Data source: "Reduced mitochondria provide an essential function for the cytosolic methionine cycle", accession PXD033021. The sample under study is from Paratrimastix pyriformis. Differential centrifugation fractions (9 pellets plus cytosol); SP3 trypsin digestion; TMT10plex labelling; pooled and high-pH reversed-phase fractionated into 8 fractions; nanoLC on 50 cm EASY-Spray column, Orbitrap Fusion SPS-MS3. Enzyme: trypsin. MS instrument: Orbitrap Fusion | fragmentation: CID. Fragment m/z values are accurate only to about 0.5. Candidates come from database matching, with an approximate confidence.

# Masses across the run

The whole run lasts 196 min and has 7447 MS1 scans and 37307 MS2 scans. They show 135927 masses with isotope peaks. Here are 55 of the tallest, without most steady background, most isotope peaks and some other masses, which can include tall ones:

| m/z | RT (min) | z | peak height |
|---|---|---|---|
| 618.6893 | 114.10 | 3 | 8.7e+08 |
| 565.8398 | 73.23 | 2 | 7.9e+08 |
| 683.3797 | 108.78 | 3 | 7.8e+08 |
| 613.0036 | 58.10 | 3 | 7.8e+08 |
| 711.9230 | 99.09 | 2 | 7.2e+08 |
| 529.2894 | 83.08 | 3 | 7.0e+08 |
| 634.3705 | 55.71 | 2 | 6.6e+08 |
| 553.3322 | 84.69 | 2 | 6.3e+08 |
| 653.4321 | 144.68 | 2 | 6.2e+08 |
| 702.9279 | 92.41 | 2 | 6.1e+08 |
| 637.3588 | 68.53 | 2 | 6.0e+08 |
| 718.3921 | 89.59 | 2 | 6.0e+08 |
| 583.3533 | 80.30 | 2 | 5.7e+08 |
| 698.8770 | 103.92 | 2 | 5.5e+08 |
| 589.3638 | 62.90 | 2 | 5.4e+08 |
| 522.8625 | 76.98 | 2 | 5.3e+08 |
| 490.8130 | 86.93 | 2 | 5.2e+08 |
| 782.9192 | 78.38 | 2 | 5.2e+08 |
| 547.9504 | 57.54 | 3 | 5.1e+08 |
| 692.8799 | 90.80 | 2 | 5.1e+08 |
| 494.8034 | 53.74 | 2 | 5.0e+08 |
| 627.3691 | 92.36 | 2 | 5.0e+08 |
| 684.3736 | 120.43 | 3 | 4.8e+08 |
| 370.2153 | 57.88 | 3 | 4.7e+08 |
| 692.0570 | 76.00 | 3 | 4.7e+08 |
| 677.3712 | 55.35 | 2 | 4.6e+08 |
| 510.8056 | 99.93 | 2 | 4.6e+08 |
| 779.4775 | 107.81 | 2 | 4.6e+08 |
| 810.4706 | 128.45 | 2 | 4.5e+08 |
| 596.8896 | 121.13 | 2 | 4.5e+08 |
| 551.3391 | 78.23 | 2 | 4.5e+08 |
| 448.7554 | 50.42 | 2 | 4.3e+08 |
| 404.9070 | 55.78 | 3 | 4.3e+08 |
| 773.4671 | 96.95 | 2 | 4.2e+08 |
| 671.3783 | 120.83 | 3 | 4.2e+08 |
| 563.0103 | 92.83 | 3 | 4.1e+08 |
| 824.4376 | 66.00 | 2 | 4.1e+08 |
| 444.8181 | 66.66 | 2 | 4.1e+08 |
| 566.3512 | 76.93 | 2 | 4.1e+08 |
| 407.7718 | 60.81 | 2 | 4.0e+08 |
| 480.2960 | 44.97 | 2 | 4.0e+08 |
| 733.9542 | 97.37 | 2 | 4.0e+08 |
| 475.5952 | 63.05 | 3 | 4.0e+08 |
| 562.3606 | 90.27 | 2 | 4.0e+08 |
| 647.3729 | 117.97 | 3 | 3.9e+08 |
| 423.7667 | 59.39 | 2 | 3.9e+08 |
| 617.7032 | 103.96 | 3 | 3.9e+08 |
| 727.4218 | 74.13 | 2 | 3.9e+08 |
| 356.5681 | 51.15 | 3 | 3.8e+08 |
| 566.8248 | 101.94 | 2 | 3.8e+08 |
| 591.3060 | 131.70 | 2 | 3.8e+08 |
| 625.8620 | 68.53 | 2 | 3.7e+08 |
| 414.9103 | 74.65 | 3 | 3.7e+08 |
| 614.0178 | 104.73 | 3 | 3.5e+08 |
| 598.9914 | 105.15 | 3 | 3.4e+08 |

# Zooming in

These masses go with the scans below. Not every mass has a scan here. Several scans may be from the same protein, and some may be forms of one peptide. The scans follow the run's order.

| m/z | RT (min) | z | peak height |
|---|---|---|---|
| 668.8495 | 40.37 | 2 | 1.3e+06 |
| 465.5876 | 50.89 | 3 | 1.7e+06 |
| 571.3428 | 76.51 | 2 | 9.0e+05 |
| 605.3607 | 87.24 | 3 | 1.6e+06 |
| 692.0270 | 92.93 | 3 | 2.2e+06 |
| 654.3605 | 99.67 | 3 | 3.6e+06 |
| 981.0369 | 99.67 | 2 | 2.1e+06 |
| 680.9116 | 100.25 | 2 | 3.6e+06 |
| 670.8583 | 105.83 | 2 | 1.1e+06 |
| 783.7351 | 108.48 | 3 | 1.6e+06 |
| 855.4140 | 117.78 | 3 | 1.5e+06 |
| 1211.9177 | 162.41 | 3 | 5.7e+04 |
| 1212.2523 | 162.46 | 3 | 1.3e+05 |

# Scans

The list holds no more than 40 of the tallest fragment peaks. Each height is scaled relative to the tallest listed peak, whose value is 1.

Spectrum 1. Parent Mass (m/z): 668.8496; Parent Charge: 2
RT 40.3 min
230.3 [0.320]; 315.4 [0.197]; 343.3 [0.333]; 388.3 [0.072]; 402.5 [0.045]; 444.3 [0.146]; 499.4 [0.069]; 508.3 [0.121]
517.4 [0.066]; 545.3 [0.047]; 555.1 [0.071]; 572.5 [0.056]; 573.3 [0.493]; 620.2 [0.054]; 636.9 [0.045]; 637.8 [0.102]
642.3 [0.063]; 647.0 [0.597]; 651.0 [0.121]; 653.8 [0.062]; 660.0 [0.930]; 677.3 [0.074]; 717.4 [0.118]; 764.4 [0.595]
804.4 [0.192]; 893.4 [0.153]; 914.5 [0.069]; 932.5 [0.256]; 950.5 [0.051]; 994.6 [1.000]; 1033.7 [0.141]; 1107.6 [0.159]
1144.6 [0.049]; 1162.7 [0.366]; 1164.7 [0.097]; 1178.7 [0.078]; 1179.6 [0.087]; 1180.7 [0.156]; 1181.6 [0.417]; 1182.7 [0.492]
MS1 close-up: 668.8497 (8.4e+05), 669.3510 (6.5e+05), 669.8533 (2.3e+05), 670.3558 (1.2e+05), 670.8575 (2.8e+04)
Ranking: {"(tmt)-ITESGSQTER": "99%"}
Protein: S-adenosyl-L-methionine-dependent methyltransferases superfamily protein (PAPYR_4433, A0ABQ8UN05)
Annotation: 620.2 [y5] | 677.3 [y6] | 764.4 [y7] | 893.4 [y8] | 994.6 [y9] | 343.3 [b1] | 444.3 [b2] | 573.3 [b3] | 717.4 [b5] | 804.4 [b6] | 932.5 [b7] | 1033.7 [b8] | 1162.7 [b9] | 388.3 [y3-NH3] | 642.3 [b4-H2O] | 914.5 [b7-H2O] | 1144.6 [b9-H2O] | 315.4 [a1] | 545.3 [a3] | 660.0 [precursor-H2O(2+)]

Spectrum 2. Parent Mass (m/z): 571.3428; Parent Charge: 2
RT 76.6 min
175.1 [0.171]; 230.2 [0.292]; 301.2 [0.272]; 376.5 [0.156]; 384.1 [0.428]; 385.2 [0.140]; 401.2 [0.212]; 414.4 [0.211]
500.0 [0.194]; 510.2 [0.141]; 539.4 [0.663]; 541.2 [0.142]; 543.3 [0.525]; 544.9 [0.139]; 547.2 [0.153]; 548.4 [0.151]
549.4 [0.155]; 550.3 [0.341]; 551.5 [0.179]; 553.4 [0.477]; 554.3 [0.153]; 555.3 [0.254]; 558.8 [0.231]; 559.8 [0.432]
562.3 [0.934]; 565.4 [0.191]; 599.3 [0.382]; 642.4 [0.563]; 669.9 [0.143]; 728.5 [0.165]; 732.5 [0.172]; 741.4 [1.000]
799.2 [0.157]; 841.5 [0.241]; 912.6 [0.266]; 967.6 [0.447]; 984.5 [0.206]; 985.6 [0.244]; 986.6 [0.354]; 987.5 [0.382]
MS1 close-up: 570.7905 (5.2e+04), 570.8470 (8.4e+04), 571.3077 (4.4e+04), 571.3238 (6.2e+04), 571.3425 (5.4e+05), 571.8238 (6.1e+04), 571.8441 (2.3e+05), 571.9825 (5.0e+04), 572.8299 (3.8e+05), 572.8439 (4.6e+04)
Ranking: {"(tmt)-ALEVVPER": "99%"}
Protein: S-adenosyl-L-methionine-dependent methyltransferases superfamily protein (PAPYR_4433, A0ABQ8UN05)
Annotation: 175.1 [y1] | 401.2 [y3] | 599.3 [y5] | 728.5 [y6] | 841.5 [y7] | 301.2 [b1] | 414.4 [b2] | 543.3 [b3] | 642.4 [b4] | 741.4 [b5] | 967.6 [b7] | 562.3 [precursor-H2O(2+)]

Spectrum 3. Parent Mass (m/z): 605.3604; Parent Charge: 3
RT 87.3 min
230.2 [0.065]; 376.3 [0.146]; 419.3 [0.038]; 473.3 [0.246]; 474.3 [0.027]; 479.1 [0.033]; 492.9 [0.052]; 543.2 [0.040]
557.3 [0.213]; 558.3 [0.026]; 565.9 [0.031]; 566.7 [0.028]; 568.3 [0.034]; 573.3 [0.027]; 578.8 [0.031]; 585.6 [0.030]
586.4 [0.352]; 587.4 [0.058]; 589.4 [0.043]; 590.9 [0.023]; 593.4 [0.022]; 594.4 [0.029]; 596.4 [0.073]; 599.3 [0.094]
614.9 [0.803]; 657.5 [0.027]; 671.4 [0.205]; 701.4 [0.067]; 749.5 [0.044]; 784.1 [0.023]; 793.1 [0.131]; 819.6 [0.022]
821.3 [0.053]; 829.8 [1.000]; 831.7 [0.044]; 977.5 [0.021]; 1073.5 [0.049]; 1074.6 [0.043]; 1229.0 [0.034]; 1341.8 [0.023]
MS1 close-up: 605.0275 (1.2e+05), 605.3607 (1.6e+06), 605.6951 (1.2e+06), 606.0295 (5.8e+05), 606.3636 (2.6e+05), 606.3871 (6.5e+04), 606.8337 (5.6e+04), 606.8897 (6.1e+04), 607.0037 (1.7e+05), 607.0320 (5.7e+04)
Ranking: {"(tmt)-SYK(tmt)FEDLPK(tmt)": "99%"}
Protein: S-adenosyl-L-methionine-dependent methyltransferases superfamily protein (PAPYR_4433, A0ABQ8UN05)
Annotation: 376.3 [y1] | 473.3 [y2] | 586.4 [y3] | 701.4 [y4] | 977.5 [y6] | 749.5 [y8(2+)] | 419.3 [b3(2+)] | 492.9 [b4(2+)] | 557.3 [b5(2+)] | 614.9 [b6(2+)] | 1341.8 [b7] | 671.4 [b7(2+)] | 568.3 [y3-H2O] | 819.6 [b3-H2O] | 599.3 [precursor-H2O(3+)] | 474.3 [y2 M+1] | 587.4 [y3 M+1]

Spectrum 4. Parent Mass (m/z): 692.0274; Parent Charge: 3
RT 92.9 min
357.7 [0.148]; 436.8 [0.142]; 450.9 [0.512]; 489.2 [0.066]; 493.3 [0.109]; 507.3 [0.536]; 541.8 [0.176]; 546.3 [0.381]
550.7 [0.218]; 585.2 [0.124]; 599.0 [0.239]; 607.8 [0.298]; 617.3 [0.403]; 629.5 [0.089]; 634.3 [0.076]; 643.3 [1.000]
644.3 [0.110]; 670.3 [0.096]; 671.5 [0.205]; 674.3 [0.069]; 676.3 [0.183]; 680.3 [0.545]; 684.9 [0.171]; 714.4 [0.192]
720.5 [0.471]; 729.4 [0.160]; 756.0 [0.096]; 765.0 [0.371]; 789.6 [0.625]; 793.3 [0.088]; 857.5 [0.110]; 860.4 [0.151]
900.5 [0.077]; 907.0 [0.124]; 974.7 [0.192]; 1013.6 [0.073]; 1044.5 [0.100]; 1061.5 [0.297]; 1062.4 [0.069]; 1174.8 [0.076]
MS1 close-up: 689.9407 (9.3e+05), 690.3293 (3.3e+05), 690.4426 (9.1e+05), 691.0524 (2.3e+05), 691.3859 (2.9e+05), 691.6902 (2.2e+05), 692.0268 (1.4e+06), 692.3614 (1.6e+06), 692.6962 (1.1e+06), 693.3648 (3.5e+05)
Ranking: {"(tmt)-AFHEWLSNATAAGQVSR": "99%"}
Protein: S-adenosyl-L-methionine-dependent methyltransferases superfamily protein (PAPYR_4433, A0ABQ8UN05)
Annotation: 489.2 [y4] | 546.3 [y5] | 617.3 [y6] | 789.6 [y8] | 860.4 [y9] | 974.7 [y10] | 1061.5 [y11] | 1174.8 [y12] | 585.2 [b3] | 714.4 [b4] | 357.7 [b4(2+)] | 900.5 [b5] | 450.9 [b5(2+)] | 1013.6 [b6] | 507.3 [b6(2+)] | 550.7 [b7(2+)] | 607.8 [b8(2+)] | 643.3 [b9(2+)] | 729.4 [b11(2+)] | 765.0 [b12(2+)] | 793.3 [b13(2+)] | 857.5 [b14(2+)] | 907.0 [b15(2+)] | 670.3 [y7-H2O] | 1044.5 [y11-NH3] | 599.0 [b8-H2O(2+)] | 634.3 [b9-H2O(2+)] | 684.9 [b10-H2O(2+)] | 720.5 [b11-H2O(2+)] | 756.0 [b12-H2O(2+)] | 1062.4 [y11 M+1]

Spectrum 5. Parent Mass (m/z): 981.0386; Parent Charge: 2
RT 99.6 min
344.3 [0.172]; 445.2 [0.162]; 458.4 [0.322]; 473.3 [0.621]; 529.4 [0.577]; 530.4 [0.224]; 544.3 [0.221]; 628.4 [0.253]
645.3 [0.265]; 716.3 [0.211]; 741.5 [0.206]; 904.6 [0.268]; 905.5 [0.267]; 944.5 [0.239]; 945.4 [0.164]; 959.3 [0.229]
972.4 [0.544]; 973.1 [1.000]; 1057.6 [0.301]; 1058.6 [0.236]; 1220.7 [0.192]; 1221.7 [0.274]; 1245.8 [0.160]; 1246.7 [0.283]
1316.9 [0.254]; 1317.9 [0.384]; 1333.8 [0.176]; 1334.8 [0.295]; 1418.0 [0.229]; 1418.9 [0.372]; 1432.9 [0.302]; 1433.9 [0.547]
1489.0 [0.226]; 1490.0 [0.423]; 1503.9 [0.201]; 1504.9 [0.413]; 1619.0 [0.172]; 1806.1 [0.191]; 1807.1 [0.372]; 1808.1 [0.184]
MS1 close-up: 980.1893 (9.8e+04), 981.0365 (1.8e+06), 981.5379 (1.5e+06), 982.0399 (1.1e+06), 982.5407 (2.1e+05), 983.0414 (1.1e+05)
Ranking: {"(tmt)-NEATANNIYLVAPSVR": "99%"}
Protein: S-adenosyl-L-methionine-dependent methyltransferases superfamily protein (PAPYR_4433, A0ABQ8UN05)
Annotation: 458.4 [y4] | 529.4 [y5] | 741.5 [y7] | 904.6 [y8] | 1245.8 [y11] | 1316.9 [y12] | 1418.0 [y13] | 1489.0 [y14] | 344.3 [b1] | 473.3 [b2] | 544.3 [b3] | 645.3 [b4] | 716.3 [b5] | 944.5 [b7] | 1057.6 [b8] | 1220.7 [b9] | 1333.8 [b10] | 1432.9 [b11] | 1503.9 [b12] | 445.2 [a2] | 628.4 [b4-NH3 or y6] | 972.4 [precursor-H2O(2+)] | 530.4 [y5 M+1] | 945.4 [b7 M+1] | 1058.6 [b8 M+1]

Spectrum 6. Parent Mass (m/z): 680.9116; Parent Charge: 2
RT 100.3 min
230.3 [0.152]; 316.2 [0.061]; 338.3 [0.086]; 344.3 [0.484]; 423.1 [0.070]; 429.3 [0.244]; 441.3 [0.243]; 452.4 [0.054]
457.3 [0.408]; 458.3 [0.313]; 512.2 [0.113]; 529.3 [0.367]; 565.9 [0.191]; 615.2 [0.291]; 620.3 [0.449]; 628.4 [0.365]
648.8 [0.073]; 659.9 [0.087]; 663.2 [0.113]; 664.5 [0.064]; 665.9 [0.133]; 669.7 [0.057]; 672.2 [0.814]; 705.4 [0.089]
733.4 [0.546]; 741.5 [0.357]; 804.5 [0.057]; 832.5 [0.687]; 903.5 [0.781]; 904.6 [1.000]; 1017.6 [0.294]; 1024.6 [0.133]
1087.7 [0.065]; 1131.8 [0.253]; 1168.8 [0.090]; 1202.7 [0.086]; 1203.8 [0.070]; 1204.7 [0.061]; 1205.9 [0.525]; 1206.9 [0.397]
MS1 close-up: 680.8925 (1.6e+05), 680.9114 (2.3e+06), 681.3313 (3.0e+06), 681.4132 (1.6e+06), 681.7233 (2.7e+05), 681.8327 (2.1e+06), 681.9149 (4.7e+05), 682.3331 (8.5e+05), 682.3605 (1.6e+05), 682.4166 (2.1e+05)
Compared with scan 5, the neutral mass is about 600.25 Da lighter. The peaks in common include scan 5's b1, y4, y5, y7 and y8. Shifted by that mass: scan 5's b8 to 457.3 (b2 here), b9 to 620.3 (b3 here), b10 to 733.4 (b4 here), b11 to 832.5 (b5 here), b12 to 903.5 (b6 here).
Ranking: {"(tmt)-NIYLVAPSVR": "99%"}
Protein: S-adenosyl-L-methionine-dependent methyltransferases superfamily protein (PAPYR_4433, A0ABQ8UN05)
Annotation: 458.3 [y4] | 529.3 [y5] | 628.4 [y6] | 741.5 [y7] | 904.6 [y8] | 1017.6 [y9] | 344.3 [b1] | 457.3 [b2] | 620.3 [b3] | 733.4 [b4] | 832.5 [b5] | 903.5 [b6] | 1087.7 [b8] | 441.3 [y4-NH3] | 512.2 [y5-NH3] | 1168.8 [b9-H2O] | 316.2 [a1] | 429.3 [a2] | 705.4 [a4] | 804.5 [a5] | 672.2 [precursor-H2O(2+)]

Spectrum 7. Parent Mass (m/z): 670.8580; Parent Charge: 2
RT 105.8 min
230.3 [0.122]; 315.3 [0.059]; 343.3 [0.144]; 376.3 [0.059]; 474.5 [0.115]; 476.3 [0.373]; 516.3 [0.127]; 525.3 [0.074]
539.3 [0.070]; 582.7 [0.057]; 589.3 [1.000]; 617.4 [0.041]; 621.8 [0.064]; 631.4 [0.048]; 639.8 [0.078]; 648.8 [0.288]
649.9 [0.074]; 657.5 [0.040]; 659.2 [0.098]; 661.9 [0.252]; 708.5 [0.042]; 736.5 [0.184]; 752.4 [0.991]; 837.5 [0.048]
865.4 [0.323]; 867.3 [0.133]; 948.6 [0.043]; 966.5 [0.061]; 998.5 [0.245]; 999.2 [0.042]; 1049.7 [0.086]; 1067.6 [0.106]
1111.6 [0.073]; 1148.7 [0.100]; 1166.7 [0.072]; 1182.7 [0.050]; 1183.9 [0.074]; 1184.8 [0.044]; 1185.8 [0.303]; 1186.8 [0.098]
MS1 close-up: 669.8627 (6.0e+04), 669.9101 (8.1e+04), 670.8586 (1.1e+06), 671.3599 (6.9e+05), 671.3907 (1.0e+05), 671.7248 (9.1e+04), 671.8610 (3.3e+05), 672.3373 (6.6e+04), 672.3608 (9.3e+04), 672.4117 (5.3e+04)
Ranking: {"(tmt)-LMDFETTVR": "99%"}
Protein: DNA-directed RNA polymerase III subunit RPC3 (PAPYR_3445, A0ABQ8URR7)
Annotation: 476.3 [y4] | 752.4 [y6] | 998.5 [y8] | 343.3 [b1] | 474.5 [b2] | 589.3 [b3] | 736.5 [b4] | 865.4 [b5] | 966.5 [b6] | 1067.6 [b7] | 1166.7 [b8] | 948.6 [b6-H2O] | 1049.7 [b7-H2O] | 1148.7 [b8-H2O] | 315.3 [a1] | 708.5 [a4] | 837.5 [a5] | 661.9 [precursor-H2O(2+)]

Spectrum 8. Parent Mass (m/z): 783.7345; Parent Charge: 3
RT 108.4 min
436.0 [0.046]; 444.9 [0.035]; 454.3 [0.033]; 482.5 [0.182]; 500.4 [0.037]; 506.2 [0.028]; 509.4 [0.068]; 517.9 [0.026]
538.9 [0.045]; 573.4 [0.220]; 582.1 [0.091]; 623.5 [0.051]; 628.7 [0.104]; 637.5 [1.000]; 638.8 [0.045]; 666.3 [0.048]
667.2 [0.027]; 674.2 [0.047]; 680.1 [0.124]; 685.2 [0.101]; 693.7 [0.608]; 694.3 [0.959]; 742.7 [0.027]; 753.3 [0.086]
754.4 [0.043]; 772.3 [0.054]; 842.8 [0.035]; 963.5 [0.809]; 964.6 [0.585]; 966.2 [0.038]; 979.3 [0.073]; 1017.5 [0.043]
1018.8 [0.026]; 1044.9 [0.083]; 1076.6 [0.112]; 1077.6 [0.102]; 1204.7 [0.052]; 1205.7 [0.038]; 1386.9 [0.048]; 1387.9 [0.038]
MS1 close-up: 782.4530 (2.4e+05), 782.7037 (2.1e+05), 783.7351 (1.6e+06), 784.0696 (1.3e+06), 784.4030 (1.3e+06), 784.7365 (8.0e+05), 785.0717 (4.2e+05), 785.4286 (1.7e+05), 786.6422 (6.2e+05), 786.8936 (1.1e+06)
Ranking: {"(tmt)-SHYGITEQQLPLSC(cam)LMSR": "99%"}
Protein: S-adenosyl-L-methionine-dependent methyltransferases superfamily protein (PAPYR_4433, A0ABQ8UN05)
Annotation: 506.2 [y4] | 666.3 [y5] | 753.3 [y6] | 963.5 [y8] | 482.5 [y8(2+)] | 1076.6 [y9] | 538.9 [y9(2+)] | 1204.7 [y10] | 454.3 [b2] | 674.2 [b4] | 444.9 [b6(2+)] | 1017.5 [b7] | 509.4 [b7(2+)] | 573.4 [b8(2+)] | 637.5 [b9(2+)] | 1386.9 [b10] | 694.3 [b10(2+)] | 742.7 [b11(2+)] | 842.8 [b13(2+)] | 979.3 [b15(2+)] | 1044.9 [b16(2+)] | 628.7 [b9-H2O(2+) or b9-NH3(2+)] | 685.2 [b10-H2O(2+) or b10-NH3(2+)] | 667.2 [y5 M+1] | 754.4 [y6 M+1] | 964.6 [y8 M+1] | 1205.7 [y10 M+1] | 1387.9 [b10 M+1]

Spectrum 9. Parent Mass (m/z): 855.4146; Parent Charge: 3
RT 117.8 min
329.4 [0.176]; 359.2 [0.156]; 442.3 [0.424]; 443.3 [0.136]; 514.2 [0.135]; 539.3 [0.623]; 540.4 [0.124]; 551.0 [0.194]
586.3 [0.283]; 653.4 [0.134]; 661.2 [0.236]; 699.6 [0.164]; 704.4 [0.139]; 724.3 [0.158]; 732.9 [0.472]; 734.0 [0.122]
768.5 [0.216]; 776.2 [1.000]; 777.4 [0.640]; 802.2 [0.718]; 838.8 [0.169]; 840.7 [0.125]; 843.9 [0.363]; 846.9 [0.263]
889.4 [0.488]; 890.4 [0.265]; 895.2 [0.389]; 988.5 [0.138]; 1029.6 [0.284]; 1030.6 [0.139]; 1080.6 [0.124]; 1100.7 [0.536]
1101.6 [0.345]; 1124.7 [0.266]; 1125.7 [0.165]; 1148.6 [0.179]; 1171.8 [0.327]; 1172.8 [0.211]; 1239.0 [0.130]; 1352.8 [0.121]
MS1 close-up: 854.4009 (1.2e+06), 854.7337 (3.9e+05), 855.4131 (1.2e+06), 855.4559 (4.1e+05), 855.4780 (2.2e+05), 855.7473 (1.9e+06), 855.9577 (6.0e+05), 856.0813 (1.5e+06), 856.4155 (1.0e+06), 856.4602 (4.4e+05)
Ranking: {"(tmt)-VLPNNDFAGSN(deam)GC(cam)VIGNDSDLR": "75%", "(tmt)-VLPNN(deam)DFAGSNGC(cam)VIGNDSDLR": "10%"}
Protein: S-adenosyl-L-methionine-dependent methyltransferases superfamily protein (PAPYR_4433, A0ABQ8UN05)
Annotation (top candidate): 776.2 [y7] | 889.4 [y8] | 988.5 [y9] | 1148.6 [y10] | 661.2 [y12(2+)] | 704.4 [y13(2+)] | 732.9 [y14(2+)] | 768.5 [y15(2+)] | 329.4 [b1] | 442.3 [b2] | 539.3 [b3] | 653.4 [b4] | 1029.6 [b7] | 1100.7 [b8] | 551.0 [b8(2+)] | 838.8 [b14(2+)] | 895.2 [b15(2+)] | 443.3 [b2 M+1] | 540.4 [b3 M+1] | 777.4 [y7 M+1] | 890.4 [y8 M+1] | 1030.6 [b7 M+1] | 1101.6 [b8 M+1]

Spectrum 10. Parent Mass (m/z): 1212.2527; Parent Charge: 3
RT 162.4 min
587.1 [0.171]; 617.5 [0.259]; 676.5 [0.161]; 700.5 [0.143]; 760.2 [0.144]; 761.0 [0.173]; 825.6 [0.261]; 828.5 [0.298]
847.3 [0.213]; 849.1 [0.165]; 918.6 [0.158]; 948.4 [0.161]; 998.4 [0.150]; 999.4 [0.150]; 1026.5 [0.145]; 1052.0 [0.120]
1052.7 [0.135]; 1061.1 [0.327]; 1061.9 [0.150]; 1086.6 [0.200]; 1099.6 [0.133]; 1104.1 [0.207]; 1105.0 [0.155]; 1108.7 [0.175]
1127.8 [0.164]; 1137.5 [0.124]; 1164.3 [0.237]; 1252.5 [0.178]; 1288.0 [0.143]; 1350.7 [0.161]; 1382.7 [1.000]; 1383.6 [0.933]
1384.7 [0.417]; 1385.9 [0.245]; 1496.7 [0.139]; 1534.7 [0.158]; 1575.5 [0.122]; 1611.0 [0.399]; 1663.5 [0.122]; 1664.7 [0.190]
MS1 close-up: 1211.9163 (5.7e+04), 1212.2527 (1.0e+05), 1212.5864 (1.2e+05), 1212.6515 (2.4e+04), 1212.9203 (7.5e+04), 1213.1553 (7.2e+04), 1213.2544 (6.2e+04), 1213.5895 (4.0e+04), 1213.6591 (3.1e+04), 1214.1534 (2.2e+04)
Ranking: {"(tmt)-GVQDMSLGSFVADLDMATALPGETPC(cam)VVC(cam)AHR at M+1": "60%"}
Protein: S-adenosyl-L-methionine-dependent methyltransferases superfamily protein (PAPYR_4433, A0ABQ8UN05), if the peptide is right
Annotation: 998.4 [y8] | 1099.6 [y9] | 1382.7 [y12] | 760.2 [b5] | 847.3 [b6] | 1350.7 [b11] | 948.4 [b16(2+)] | 1496.7 [b27(2+)] | 999.4 [b8-H2O] | 1086.6 [b9-H2O] | 1061.1 [b19-H2O(2+)] | 1383.6 [y12 M+1]

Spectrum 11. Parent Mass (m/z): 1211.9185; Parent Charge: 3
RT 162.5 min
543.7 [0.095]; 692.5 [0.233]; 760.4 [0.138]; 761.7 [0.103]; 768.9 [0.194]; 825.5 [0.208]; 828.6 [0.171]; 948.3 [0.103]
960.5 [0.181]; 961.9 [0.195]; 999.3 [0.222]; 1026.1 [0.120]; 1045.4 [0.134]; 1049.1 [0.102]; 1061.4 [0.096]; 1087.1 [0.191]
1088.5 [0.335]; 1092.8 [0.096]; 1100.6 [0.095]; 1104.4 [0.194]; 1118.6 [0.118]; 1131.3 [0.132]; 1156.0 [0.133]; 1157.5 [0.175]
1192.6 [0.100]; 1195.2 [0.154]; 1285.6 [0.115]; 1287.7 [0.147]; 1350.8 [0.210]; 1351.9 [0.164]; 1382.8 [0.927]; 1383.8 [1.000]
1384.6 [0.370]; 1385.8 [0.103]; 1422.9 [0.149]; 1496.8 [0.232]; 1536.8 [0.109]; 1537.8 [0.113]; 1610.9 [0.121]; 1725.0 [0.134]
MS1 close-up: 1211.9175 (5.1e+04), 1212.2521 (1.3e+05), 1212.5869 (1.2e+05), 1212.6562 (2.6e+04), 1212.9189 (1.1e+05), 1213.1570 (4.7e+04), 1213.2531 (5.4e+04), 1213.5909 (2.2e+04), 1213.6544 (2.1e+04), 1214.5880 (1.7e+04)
Ranking: {"(tmt)-GVQDMSLGSFVADLDMATALPGETPC(cam)VVC(cam)AHR": "90%"}
Protein: S-adenosyl-L-methionine-dependent methyltransferases superfamily protein (PAPYR_4433, A0ABQ8UN05)
Annotation: 1285.6 [y11] | 1382.8 [y12] | 760.4 [b5] | 960.5 [b7] | 1350.8 [b11] | 1536.8 [b13] | 768.9 [b13(2+)] | 1496.8 [b27(2+)] | 825.5 [b14(2+) or y15-H2O(2+)] | 1351.9 [b11 M+1] | 1383.8 [y12 M+1]

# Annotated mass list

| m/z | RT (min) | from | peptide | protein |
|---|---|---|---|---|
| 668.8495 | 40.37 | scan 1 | (tmt)-ITESGSQTER | S-adenosyl-L-methionine-dependent methyltransferases superfamily protein (A0ABQ8UN05) |
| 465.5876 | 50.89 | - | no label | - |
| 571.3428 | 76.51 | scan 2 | (tmt)-ALEVVPER | S-adenosyl-L-methionine-dependent methyltransferases superfamily protein (A0ABQ8UN05) |
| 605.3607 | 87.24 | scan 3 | (tmt)-SYK(tmt)FEDLPK(tmt) | S-adenosyl-L-methionine-dependent methyltransferases superfamily protein (A0ABQ8UN05) |
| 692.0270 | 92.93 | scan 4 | (tmt)-AFHEWLSNATAAGQVSR | S-adenosyl-L-methionine-dependent methyltransferases superfamily protein (A0ABQ8UN05) |
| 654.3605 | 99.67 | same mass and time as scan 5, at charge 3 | (tmt)-NEATANNIYLVAPSVR | S-adenosyl-L-methionine-dependent methyltransferases superfamily protein (A0ABQ8UN05) |
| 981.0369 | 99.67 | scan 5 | (tmt)-NEATANNIYLVAPSVR | S-adenosyl-L-methionine-dependent methyltransferases superfamily protein (A0ABQ8UN05) |
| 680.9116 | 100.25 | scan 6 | (tmt)-NIYLVAPSVR | S-adenosyl-L-methionine-dependent methyltransferases superfamily protein (A0ABQ8UN05) |
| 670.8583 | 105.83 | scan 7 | (tmt)-LMDFETTVR | DNA-directed RNA polymerase III subunit RPC3 (A0ABQ8URR7) |
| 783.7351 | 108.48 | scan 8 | (tmt)-SHYGITEQQLPLSC(cam)LMSR | S-adenosyl-L-methionine-dependent methyltransferases superfamily protein (A0ABQ8UN05) |
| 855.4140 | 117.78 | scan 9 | (tmt)-VLPNNDFAGSN(deam)GC(cam)VIGNDSDLR (site uncertain) | S-adenosyl-L-methionine-dependent methyltransferases superfamily protein (A0ABQ8UN05) |
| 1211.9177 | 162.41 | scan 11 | (tmt)-GVQDMSLGSFVADLDMATALPGETPC(cam)VVC(cam)AHR | S-adenosyl-L-methionine-dependent methyltransferases superfamily protein (A0ABQ8UN05) |
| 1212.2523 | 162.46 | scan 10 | (tmt)-GVQDMSLGSFVADLDMATALPGETPC(cam)VVC(cam)AHR at M+1 (uncertain) | S-adenosyl-L-methionine-dependent methyltransferases superfamily protein (A0ABQ8UN05), if the peptide is right |

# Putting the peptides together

- Scans 1, 2, 3, 4, 5, 6, 8, 9 and 11: 9 peptides of S-adenosyl-L-methionine-dependent methyltransferases superfamily protein (PAPYR_4433, A0ABQ8UN05). These scans cover residues 45-53, 89-98, 152-168, 206-227, 511-518, 685-718 and 795-826 of its 889 residues. Scan 10 may belong here too.